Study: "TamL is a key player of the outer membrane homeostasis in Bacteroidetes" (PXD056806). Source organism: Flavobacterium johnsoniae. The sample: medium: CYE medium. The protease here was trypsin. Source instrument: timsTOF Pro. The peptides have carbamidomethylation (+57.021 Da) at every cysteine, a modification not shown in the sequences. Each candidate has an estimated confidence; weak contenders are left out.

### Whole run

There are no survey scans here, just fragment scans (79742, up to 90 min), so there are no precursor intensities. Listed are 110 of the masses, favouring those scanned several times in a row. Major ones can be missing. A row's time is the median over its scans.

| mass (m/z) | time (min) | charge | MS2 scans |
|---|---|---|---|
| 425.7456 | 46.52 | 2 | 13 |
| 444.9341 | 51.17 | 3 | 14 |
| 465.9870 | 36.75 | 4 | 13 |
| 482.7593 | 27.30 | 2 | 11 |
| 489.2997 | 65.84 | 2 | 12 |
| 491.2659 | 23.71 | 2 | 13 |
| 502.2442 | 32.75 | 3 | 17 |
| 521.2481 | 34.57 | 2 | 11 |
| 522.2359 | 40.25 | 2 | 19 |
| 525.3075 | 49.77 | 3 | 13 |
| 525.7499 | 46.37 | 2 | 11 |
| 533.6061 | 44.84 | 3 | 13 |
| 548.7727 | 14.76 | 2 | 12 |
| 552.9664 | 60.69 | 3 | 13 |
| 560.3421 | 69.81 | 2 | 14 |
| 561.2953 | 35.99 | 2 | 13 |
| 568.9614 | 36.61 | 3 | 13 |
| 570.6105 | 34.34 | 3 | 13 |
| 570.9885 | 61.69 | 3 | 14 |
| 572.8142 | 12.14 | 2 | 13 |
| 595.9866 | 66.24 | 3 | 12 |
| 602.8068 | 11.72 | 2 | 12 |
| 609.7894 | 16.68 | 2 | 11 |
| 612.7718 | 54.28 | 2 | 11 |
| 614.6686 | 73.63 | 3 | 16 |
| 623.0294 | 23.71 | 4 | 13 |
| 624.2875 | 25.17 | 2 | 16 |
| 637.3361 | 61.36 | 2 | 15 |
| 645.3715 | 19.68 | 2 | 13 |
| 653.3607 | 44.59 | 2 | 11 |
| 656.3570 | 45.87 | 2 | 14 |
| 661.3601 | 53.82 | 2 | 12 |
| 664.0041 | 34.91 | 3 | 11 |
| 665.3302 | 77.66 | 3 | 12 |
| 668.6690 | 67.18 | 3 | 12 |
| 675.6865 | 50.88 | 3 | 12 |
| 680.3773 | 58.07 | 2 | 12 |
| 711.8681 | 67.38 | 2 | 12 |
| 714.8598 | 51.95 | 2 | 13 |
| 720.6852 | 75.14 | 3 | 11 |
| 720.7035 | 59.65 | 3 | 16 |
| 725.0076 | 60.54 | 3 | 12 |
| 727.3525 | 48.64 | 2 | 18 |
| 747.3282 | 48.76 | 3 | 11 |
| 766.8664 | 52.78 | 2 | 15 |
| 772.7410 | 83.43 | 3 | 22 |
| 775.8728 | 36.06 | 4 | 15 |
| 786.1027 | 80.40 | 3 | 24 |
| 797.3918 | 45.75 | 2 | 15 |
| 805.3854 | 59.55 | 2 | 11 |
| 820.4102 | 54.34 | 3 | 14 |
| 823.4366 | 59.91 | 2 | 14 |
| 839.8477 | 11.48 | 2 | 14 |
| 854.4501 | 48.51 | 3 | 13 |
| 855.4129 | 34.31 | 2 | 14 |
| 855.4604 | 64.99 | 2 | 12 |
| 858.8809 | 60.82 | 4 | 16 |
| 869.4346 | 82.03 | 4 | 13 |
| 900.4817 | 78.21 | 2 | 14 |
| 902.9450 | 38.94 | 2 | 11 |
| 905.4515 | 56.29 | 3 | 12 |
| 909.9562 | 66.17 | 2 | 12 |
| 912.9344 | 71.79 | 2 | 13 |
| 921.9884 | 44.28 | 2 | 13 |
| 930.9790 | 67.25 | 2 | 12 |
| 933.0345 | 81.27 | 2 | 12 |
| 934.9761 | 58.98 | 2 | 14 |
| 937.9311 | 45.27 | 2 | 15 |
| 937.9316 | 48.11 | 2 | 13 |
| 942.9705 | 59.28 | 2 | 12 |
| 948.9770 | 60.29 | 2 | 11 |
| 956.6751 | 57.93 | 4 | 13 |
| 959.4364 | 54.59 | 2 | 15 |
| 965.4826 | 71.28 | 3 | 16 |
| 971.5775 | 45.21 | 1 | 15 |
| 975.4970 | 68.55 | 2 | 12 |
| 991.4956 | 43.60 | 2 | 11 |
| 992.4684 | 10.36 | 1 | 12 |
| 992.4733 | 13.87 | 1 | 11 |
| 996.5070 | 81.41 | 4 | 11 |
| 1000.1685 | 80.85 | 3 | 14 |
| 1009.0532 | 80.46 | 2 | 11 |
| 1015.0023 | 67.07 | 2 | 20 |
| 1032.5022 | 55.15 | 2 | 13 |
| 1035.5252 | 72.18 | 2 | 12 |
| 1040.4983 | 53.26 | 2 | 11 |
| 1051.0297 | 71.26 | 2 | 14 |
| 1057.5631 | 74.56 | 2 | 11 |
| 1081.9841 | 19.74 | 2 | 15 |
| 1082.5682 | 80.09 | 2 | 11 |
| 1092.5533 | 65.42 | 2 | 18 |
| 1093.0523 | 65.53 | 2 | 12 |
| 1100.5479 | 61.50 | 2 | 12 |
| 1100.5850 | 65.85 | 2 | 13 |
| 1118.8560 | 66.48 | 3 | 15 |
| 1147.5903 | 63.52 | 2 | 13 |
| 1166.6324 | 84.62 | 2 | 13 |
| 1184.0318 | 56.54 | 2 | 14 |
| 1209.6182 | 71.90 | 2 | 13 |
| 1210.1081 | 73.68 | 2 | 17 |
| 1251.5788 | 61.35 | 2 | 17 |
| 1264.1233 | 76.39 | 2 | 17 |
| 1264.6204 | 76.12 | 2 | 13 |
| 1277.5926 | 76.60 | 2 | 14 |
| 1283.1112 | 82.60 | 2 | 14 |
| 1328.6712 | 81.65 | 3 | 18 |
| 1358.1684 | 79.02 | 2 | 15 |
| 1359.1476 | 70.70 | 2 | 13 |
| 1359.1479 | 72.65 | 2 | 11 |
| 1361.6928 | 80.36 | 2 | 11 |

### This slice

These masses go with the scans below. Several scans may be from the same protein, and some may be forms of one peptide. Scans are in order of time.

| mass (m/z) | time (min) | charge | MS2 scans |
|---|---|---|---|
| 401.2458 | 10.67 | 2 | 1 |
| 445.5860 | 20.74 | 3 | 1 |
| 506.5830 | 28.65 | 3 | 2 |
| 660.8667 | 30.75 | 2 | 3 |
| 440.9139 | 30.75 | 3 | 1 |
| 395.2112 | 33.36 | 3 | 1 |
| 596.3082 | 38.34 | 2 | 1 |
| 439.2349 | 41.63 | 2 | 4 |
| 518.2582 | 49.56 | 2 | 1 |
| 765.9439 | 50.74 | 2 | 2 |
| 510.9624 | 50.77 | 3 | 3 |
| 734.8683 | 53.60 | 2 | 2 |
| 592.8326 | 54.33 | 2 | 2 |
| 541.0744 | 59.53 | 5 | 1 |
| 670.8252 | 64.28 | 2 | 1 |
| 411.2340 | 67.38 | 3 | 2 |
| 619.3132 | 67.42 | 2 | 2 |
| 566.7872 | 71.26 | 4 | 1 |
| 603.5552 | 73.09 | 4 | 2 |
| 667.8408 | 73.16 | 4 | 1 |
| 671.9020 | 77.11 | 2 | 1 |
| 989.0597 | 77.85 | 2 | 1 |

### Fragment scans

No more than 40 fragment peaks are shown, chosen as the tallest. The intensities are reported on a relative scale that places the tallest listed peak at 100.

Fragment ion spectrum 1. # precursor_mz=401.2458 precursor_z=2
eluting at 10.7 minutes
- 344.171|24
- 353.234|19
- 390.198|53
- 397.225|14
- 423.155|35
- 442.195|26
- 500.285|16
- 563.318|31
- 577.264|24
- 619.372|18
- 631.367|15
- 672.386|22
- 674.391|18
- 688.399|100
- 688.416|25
Peptide: LGKIAGDK (likely)
Protein: DUF4038 domain-containing protein (Fjoh_4089, A5FCH7), if the peptide is right
What each peak is: 390.198 y4; 631.367 y6; 688.399 y7

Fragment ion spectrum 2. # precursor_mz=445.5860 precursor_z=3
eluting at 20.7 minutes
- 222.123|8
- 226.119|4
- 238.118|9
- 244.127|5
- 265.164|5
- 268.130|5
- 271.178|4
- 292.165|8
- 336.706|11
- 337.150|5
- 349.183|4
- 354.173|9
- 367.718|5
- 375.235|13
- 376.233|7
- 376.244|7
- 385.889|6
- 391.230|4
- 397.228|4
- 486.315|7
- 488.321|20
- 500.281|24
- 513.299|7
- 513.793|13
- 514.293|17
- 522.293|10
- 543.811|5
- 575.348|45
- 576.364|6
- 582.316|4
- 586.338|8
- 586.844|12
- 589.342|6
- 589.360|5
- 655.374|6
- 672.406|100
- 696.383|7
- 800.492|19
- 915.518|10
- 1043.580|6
Peptide: YKQDKPSLSLR (near certain)
Protein: TonB-dependent siderophore receptor (Fjoh_3320, A5FEN2)
What each peak is: 375.235 y3; 488.321 y4; 575.348 y5; 672.406 y6; 336.706 y6++; 800.492 y7; 915.518 y8; 1043.580 y9; 522.293 y9++; 586.338 y10++; 391.230 y10+++; 292.165 b2; 268.130 b4++; 271.178 y2-NH3; 655.374 y6-NH3; 513.299 y9-H2O++; 244.127 internal-DK; 500.281 internal-KQDK

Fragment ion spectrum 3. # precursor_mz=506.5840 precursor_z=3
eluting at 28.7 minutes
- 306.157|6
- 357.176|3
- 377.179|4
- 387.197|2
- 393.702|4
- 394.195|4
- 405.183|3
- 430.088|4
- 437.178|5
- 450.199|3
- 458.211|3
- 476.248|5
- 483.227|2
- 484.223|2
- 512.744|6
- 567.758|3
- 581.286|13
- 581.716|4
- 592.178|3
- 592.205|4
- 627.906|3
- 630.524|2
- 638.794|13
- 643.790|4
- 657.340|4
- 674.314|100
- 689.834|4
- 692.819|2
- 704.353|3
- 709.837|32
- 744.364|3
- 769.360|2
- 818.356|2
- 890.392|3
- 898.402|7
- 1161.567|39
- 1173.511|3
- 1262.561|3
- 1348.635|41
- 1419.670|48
Peptide: VAADFVEERPNDR (near certain)
Protein: Ca-activated chloride channel family protein (SAMN05444388_10996, A0A1M5S2A4)
What each peak is: 657.340 y5; 393.702 y6++; 458.211 y7++; 1161.567 y9; 581.286 y9++; 638.794 y10++; 674.314 y11++; 709.837 y12++; 357.176 b4; 483.227 y4-H2O; 484.223 y4-NH3; 769.360 y6-NH3; 898.402 y7-NH3

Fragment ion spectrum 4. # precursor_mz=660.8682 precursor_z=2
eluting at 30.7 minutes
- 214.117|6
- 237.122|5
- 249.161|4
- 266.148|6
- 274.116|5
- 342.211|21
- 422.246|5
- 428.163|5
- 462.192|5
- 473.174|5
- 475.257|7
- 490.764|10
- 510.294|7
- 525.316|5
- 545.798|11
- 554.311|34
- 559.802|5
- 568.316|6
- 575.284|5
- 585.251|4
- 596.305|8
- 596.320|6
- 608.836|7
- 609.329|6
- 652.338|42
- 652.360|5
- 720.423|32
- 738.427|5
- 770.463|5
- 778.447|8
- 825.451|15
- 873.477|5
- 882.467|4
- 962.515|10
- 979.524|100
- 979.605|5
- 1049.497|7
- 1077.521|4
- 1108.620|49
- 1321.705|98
Peptide: NVKPGSYTISVR (very likely)
Protein: TonB-dependent siderophore receptor (Fjoh_3320, A5FEN2)
What each peak is: 738.427 y6; 825.451 y7; 882.467 y8; 979.524 y9; 554.311 y10++; 214.117 b2; 342.211 b3; 545.798 y10-NH3++; 422.246 b4-NH3; 652.360 p-NH3++

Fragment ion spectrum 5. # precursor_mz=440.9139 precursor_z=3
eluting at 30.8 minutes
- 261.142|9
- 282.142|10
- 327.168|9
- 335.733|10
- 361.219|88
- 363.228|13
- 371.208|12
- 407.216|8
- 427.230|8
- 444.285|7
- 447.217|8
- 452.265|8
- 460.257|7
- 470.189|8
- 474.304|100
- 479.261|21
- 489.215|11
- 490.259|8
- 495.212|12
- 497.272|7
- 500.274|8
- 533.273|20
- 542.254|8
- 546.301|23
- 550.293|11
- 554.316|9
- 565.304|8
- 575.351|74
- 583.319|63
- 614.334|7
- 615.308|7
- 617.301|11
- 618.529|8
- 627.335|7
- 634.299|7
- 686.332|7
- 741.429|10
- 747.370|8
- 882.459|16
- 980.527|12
Peptide: NVKPGSYTISVR (near certain)
Protein: TonB-dependent siderophore receptor (Fjoh_3320, A5FEN2)
What each peak is: 361.219 y3; 474.304 y4; 575.351 y5; 882.459 y8; 490.259 y9++; 554.316 y10++; 583.319 b6; 479.261 b5-NH3; 565.304 b6-H2O

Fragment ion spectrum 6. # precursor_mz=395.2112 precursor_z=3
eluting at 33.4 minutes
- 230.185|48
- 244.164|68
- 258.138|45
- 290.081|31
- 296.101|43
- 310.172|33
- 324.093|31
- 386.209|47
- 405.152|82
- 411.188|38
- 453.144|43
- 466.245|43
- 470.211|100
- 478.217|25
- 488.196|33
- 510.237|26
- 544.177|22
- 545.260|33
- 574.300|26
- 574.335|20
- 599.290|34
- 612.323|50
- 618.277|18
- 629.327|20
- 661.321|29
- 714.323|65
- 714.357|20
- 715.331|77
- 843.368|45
Peptide: LVKEPFCYK (near certain)
Protein: L-threonylcarbamoyladenylate synthase (SAMN05444388_105257, A0A1M5P792)
What each peak is: 310.172 y2; 470.211 y3; 714.323 y5; 843.368 y6

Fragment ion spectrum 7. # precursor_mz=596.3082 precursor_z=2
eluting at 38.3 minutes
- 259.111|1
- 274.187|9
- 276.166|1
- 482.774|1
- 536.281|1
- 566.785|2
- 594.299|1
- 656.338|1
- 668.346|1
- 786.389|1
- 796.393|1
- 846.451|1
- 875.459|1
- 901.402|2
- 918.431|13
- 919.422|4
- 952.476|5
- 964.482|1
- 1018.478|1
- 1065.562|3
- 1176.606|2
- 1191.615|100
Peptide: RAEGIEFDVR (very likely)
Protein: TonB-dependent siderophore receptor (Fjoh_3320, A5FEN2)
What each peak is: 274.187 y2; 536.281 y4; 964.482 y8; 656.338 b6; 918.431 b8; 1018.478 y9-NH3; 786.389 b7-NH3; 901.402 b8-NH3; 1191.615 p

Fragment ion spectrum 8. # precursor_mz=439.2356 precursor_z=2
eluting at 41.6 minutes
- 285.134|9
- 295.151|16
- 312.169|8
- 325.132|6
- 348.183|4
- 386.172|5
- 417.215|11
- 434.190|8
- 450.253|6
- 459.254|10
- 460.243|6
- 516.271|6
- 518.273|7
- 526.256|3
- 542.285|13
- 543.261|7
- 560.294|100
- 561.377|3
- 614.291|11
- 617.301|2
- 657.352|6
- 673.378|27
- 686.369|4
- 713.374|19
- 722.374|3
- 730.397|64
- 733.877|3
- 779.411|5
Peptide: FGITFHR (near certain)
Protein: UvrABC system protein C (uvrC, A5FM03)
What each peak is: 459.254 y3; 560.294 y4; 673.378 y5; 730.397 y6; 295.151 y2-NH3; 542.285 y4-H2O; 543.261 y4-NH3; 713.374 y6-NH3; 285.134 internal-FH

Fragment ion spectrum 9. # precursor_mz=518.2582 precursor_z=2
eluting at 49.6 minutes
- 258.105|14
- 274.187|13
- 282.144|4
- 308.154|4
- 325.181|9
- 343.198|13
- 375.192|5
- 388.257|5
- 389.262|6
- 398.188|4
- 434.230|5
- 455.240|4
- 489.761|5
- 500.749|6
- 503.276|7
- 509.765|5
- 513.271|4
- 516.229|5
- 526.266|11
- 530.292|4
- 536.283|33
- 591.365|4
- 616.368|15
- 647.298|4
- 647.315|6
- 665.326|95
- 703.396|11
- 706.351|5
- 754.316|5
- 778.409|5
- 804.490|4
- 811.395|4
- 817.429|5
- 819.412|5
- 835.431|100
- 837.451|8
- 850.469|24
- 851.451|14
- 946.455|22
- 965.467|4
Peptide: AEGIEFDVR (near certain)
Protein: TonB-dependent siderophore receptor (Fjoh_3320, A5FEN2)
What each peak is: 274.187 y2; 536.283 y4; 665.326 y5; 778.409 y6; 835.431 y7; 258.105 b3; 647.298 b6; 647.315 y5-H2O; 946.455 y8-H2O
Further peaks fit a co-eluting peptide: GQFSLDAVAK, 2+, precursor 518.28. Ions: 388.257 y4; 616.368 y6; 703.396 y7; 850.469 y8

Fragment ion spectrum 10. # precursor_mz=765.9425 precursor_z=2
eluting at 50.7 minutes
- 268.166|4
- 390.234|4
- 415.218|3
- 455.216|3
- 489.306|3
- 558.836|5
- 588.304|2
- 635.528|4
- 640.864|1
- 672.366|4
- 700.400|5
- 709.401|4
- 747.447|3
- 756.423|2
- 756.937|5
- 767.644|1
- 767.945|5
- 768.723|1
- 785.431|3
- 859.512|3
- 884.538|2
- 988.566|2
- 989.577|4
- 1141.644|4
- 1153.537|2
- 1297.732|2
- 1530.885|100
Peptide: LATEKEISAVVGVSK (near certain)
Protein: UvrABC system protein C (uvrC, A5FM03)
What each peak is: 390.234 y4; 489.306 y5; 859.512 y9; 988.566 y10; 558.836 y11++; 709.401 y14++; 415.218 b4; 672.366 b6; 785.431 b7; 1141.644 b11; 1297.732 b13; 700.400 y14-H2O++; 268.166 b3-H2O; 640.864 b13-NH3++; 756.937 p-H2O++

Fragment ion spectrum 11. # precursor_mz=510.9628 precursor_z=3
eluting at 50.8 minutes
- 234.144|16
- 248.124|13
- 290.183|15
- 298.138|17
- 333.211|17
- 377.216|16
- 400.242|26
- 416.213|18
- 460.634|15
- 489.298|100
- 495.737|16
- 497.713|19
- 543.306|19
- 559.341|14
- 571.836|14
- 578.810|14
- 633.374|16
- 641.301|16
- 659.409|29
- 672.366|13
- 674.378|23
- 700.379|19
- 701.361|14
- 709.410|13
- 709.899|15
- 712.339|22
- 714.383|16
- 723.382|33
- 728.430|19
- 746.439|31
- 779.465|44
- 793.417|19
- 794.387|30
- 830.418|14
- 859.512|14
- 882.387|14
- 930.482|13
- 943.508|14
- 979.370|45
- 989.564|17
The same neutral mass as scan 10, at another charge and at about the same time. Recurring here: that scan's b6, y5, y9 and y14++.
Peptide: LATEKEISAVVGVSK (near certain)
Protein: UvrABC system protein C (uvrC, A5FM03)
What each peak is: 234.144 y2; 333.211 y3; 489.298 y5; 659.409 y7; 746.439 y8; 859.512 y9; 709.410 y14++; 543.306 b5; 672.366 b6; 943.508 b9; 728.430 y8-H2O; 700.379 y14-H2O++

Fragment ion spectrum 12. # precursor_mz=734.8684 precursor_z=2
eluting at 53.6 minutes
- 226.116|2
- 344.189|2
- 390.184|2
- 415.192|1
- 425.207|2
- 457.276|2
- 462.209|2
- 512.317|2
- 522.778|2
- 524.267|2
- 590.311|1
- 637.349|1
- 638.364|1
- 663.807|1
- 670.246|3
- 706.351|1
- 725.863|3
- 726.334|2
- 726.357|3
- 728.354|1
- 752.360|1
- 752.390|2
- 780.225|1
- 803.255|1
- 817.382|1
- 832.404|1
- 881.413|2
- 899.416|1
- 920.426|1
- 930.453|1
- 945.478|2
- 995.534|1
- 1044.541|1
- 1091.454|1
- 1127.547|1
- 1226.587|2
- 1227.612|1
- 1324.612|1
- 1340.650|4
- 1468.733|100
Peptide: KNTMIEDIVYDK (near certain)
Protein: Cell division protein FtsX (ftsX, A5FMG4)
What each peak is: 425.207 y3; 524.267 y4; 637.349 y5; 752.390 y6; 881.413 y7; 1226.587 y10; 1340.650 y11; 344.189 b3; 945.478 b8; 1044.541 b9; 522.778 b9++; 226.116 b2-NH3; 725.863 p-H2O++; 726.357 p-NH3++; 1468.733 p

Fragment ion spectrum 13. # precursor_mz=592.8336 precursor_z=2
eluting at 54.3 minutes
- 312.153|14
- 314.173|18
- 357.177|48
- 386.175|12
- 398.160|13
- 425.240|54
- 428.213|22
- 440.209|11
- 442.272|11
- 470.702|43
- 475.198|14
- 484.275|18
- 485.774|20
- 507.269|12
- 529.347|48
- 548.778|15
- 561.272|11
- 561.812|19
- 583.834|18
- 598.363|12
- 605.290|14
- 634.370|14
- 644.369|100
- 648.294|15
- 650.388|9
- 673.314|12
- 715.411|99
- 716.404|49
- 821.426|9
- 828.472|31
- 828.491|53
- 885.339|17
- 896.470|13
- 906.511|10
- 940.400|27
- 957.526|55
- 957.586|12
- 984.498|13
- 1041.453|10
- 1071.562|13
Peptide: not identified

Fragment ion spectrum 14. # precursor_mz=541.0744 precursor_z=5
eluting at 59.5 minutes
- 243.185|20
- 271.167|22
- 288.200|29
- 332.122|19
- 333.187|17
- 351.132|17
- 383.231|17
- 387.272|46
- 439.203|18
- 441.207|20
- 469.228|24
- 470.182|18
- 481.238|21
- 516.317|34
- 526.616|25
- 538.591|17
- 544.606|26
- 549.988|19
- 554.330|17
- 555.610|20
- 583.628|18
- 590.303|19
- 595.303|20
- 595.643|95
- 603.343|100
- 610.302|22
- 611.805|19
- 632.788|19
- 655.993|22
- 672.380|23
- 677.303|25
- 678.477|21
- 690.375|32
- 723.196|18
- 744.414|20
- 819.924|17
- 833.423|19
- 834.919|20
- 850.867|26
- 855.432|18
Peptide: IKEGIDDAKHNLQDSFEASSEVLR (very likely)
Protein: Gas vesicle protein (Fjoh_1010, A5FL77)
What each peak is: 288.200 y2; 387.272 y3; 516.317 y4; 603.343 y5; 690.375 y6; 271.167 b5++; 555.610 b15+++; 672.380 y6-H2O

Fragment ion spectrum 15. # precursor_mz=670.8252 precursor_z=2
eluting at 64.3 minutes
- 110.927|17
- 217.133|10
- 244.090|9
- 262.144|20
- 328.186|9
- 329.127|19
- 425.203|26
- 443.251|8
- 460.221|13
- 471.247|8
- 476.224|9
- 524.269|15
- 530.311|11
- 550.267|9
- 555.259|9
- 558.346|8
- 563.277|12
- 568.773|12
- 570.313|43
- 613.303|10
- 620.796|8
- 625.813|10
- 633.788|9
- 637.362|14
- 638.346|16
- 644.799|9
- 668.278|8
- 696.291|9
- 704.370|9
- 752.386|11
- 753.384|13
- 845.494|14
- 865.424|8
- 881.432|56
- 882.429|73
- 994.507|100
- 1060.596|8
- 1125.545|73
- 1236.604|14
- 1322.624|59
Against scan 12, this peptide measures about 128.09 Da lighter. Recurring here: that scan's y3, y4, y5, y6 and y7.
Peptide: NTMIEDIVYDK (near certain)
Protein: Cell division protein FtsX (ftsX, A5FMG4)
What each peak is: 262.144 y2; 425.203 y3; 524.269 y4; 637.362 y5; 752.386 y6; 881.432 y7; 994.507 y8; 1125.545 y9; 563.277 y9++; 460.221 b4; 329.127 b3-H2O; 328.186 internal-DIV; 471.247 internal-IEDI

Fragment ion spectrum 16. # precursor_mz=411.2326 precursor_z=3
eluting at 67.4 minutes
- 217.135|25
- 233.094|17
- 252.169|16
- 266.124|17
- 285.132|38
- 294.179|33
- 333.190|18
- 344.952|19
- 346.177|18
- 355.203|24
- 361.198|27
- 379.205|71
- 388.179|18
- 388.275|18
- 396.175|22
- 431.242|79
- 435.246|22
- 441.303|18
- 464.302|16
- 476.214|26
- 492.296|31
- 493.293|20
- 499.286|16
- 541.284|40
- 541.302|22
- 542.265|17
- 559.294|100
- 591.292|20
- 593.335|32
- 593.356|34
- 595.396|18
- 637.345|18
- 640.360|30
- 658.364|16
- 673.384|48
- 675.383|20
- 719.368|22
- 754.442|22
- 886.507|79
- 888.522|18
Peptide: TMLTLIQHFK (near certain)
Protein: UvrABC system protein C (uvrC, A5FM03)
What each peak is: 294.179 y2; 431.242 y3; 559.294 y4; 886.507 y7; 233.094 b2; 346.177 b3; 673.384 b6; 541.284 y4-H2O; 542.265 y4-NH3; 435.246 y7-NH3++; 379.205 internal-IQH; 441.303 internal-LTLI

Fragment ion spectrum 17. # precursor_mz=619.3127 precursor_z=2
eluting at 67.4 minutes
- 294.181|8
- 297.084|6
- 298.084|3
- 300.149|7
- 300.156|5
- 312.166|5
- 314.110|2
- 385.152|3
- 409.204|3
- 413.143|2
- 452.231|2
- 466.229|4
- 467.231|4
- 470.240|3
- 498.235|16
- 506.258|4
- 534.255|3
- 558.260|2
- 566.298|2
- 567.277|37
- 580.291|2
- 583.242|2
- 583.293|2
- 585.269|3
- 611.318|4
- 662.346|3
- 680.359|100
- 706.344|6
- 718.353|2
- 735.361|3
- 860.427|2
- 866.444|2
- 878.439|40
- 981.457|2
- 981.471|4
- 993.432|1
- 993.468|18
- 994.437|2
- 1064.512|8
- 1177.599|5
Peptide: unidentified

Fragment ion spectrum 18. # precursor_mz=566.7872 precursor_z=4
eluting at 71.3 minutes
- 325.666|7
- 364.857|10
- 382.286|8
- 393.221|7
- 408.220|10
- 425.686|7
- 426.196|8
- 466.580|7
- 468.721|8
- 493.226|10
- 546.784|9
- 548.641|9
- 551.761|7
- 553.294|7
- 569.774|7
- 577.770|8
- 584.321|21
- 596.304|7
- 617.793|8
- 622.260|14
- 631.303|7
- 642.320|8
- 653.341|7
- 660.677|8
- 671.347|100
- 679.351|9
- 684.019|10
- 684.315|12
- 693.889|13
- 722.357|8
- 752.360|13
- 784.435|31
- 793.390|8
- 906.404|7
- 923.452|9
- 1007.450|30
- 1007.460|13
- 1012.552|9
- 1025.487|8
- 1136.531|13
Peptide: TNATHNLDGTLNDLLSNVSHK (very likely)
Protein: Gas vesicle protein (Fjoh_1010, A5FL77)
What each peak is: 584.321 y5; 671.347 y6; 784.435 y7; 1012.552 y9; 466.580 y13+++; 752.360 b7; 569.774 b11++; 684.315 b13++; 653.341 y6-H2O; 622.260 b6-NH3; 425.686 b8-NH3++; 906.404 b9-H2O; 1007.450 b10-H2O; 617.793 b12-H2O++

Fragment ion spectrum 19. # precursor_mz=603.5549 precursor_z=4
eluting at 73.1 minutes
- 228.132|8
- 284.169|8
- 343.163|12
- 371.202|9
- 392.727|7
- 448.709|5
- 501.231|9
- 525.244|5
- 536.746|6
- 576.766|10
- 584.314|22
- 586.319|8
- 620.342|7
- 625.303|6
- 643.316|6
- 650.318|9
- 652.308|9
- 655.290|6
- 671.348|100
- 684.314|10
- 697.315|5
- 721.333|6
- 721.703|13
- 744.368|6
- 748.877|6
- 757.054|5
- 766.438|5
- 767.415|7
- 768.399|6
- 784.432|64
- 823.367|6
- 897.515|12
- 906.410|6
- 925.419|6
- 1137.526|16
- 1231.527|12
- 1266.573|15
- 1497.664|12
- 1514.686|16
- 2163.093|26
Compared with scan 18, the neutral mass is about 147.07 Da heavier. Shared peaks include scan 18's y5, y6 and y7. Moved by the same mass, divided by the ion's charge: scan 18's b11++ to 643.316 (b12++ here).
Peptide: FTNATHNLDGTLNDLLSNVSHK (very likely)
Protein: Gas vesicle protein (Fjoh_1010, A5FL77)
What each peak is: 284.169 y2; 371.202 y3; 584.314 y5; 671.348 y6; 784.432 y7; 897.515 y8; 620.342 y11++; 2163.093 y20; 721.703 y20+++; 643.316 b12++; 1514.686 b14; 767.415 y7-NH3; 655.290 b6-NH3; 1497.664 b14-NH3; 228.132 internal-NL; 343.163 internal-NLD

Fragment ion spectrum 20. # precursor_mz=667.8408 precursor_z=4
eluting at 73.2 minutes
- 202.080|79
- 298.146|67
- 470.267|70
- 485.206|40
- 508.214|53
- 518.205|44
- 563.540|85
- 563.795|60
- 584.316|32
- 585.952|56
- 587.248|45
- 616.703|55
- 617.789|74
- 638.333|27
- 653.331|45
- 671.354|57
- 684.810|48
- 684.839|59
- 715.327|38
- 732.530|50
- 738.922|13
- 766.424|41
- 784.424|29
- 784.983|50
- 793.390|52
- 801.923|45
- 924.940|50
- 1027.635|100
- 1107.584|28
Against scan 19, this peptide measures about 257.14 Da heavier. The peaks in common include that scan's y5, y6 and y7.
Peptide: EKFTNATHNLDGTLNDLLSNVSHK (very likely)
Protein: Gas vesicle protein (Fjoh_1010, A5FL77)
What each peak is: 470.267 y4; 584.316 y5; 671.354 y6; 784.424 y7; 563.795 y10++; 715.327 b13++; 653.331 y6-H2O; 766.424 y7-H2O

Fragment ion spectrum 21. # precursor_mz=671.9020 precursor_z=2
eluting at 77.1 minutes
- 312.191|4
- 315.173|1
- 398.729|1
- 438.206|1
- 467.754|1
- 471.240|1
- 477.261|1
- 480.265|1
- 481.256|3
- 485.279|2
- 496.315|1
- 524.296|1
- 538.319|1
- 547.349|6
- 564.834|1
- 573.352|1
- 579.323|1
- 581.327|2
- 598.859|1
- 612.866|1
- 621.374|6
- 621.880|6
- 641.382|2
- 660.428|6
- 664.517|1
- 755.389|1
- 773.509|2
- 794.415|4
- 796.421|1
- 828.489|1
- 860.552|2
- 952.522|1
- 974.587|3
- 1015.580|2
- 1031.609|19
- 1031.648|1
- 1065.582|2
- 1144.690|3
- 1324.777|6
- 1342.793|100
Peptide: TPIGNSIISSILK (near certain)
Protein: Holin-X, holin superfamily III (BKM63_12475, A0A1J7C6N5)
What each peak is: 547.349 y5; 660.428 y6; 773.509 y7; 860.552 y8; 974.587 y9; 1031.609 y10; 1144.690 y11; 621.374 y12++; 312.191 b3; 612.866 y12-NH3++; 952.522 b10-H2O; 1065.582 b11-H2O; 1342.793 p; 621.880 y12++ iso1

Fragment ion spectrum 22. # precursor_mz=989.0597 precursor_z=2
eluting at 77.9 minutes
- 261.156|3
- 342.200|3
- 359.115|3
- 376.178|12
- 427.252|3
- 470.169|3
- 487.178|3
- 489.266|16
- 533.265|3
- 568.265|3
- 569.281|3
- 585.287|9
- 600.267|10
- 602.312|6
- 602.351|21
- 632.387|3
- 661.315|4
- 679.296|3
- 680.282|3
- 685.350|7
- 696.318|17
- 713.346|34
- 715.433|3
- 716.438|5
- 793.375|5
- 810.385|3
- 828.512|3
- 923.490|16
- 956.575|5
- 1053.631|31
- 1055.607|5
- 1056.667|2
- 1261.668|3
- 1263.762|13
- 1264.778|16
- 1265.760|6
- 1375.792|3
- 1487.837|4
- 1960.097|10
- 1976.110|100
Peptide: LLDENQPLPQLIIIDGGK via the M+1 peak (very likely)
Protein: UvrABC system protein C (uvrC, A5FM03)
What each peak is: 261.156 y3; 376.178 y4; 489.266 y5; 602.351 y6; 715.433 y7; 828.512 y8; 956.575 y9; 1053.631 y10; 1263.762 y12; 632.387 y12++; 342.200 b3; 585.287 b5; 713.346 b6; 810.385 b7; 923.490 b8; 1261.668 b11; 1487.837 b13; 568.265 b5-NH3; 696.318 b6-NH3; 793.375 b7-NH3; 685.350 a6; 1976.110 p; 487.178 internal-DENQ; 716.438 y7 iso1

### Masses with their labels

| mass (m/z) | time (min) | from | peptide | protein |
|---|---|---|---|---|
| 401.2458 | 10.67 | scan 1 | LGKIAGDK (uncertain) | DUF4038 domain-containing protein (A5FCH7), if the peptide is right |
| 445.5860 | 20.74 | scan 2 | YKQDKPSLSLR | TonB-dependent siderophore receptor (A5FEN2) |
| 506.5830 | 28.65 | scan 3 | VAADFVEERPNDR | Ca-activated chloride channel family protein (A0A1M5S2A4) |
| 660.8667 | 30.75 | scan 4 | NVKPGSYTISVR | TonB-dependent siderophore receptor (A5FEN2) |
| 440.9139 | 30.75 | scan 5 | NVKPGSYTISVR | TonB-dependent siderophore receptor (A5FEN2) |
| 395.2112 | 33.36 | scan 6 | LVKEPFCYK | L-threonylcarbamoyladenylate synthase (A0A1M5P792) |
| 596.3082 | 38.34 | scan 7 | RAEGIEFDVR | TonB-dependent siderophore receptor (A5FEN2) |
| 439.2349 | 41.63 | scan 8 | FGITFHR | uvrC |
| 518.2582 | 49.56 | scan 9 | AEGIEFDVR | TonB-dependent siderophore receptor (A5FEN2) |
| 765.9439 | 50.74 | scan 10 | LATEKEISAVVGVSK | uvrC |
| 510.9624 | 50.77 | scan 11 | LATEKEISAVVGVSK | uvrC |
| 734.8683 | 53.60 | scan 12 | KNTMIEDIVYDK | ftsX |
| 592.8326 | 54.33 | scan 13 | not assigned | - |
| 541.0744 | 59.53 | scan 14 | IKEGIDDAKHNLQDSFEASSEVLR | Gas vesicle protein (A5FL77) |
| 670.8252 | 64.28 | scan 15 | NTMIEDIVYDK | ftsX |
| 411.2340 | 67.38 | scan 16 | TMLTLIQHFK | uvrC |
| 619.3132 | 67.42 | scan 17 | not assigned | - |
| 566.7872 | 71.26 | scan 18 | TNATHNLDGTLNDLLSNVSHK | Gas vesicle protein (A5FL77) |
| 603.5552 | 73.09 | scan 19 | FTNATHNLDGTLNDLLSNVSHK | Gas vesicle protein (A5FL77) |
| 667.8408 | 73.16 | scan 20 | EKFTNATHNLDGTLNDLLSNVSHK | Gas vesicle protein (A5FL77) |
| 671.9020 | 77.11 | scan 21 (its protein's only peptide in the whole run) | TPIGNSIISSILK | Holin-X, holin superfamily III (A0A1J7C6N5) (rests on one peptide) |
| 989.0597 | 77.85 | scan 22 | LLDENQPLPQLIIIDGGK via the M+1 peak | uvrC |

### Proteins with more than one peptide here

- Scans 2, 4, 5, 7 and 9: 4 peptides of TonB-dependent siderophore receptor (Fjoh_3320, A5FEN2). These scans cover residues 67-78, 120-130 and 654-663 of its 807 residues.
- Scans 8, 10, 11, 16 and 22: 4 peptides of UvrABC system protein C (uvrC, A5FM03). These scans cover residues 449-466, 528-534, 556-565 and 572-586 of its 597 residues.
- Scans 12 and 15: 2 peptides of Cell division protein FtsX (ftsX, A5FMG4). These scans cover residues 139-150 of its 291 residues.
- Scans 14, 18, 19 and 20: 4 peptides of Gas vesicle protein (Fjoh_1010, A5FL77). These scans cover residues 37-84 of its 108 residues.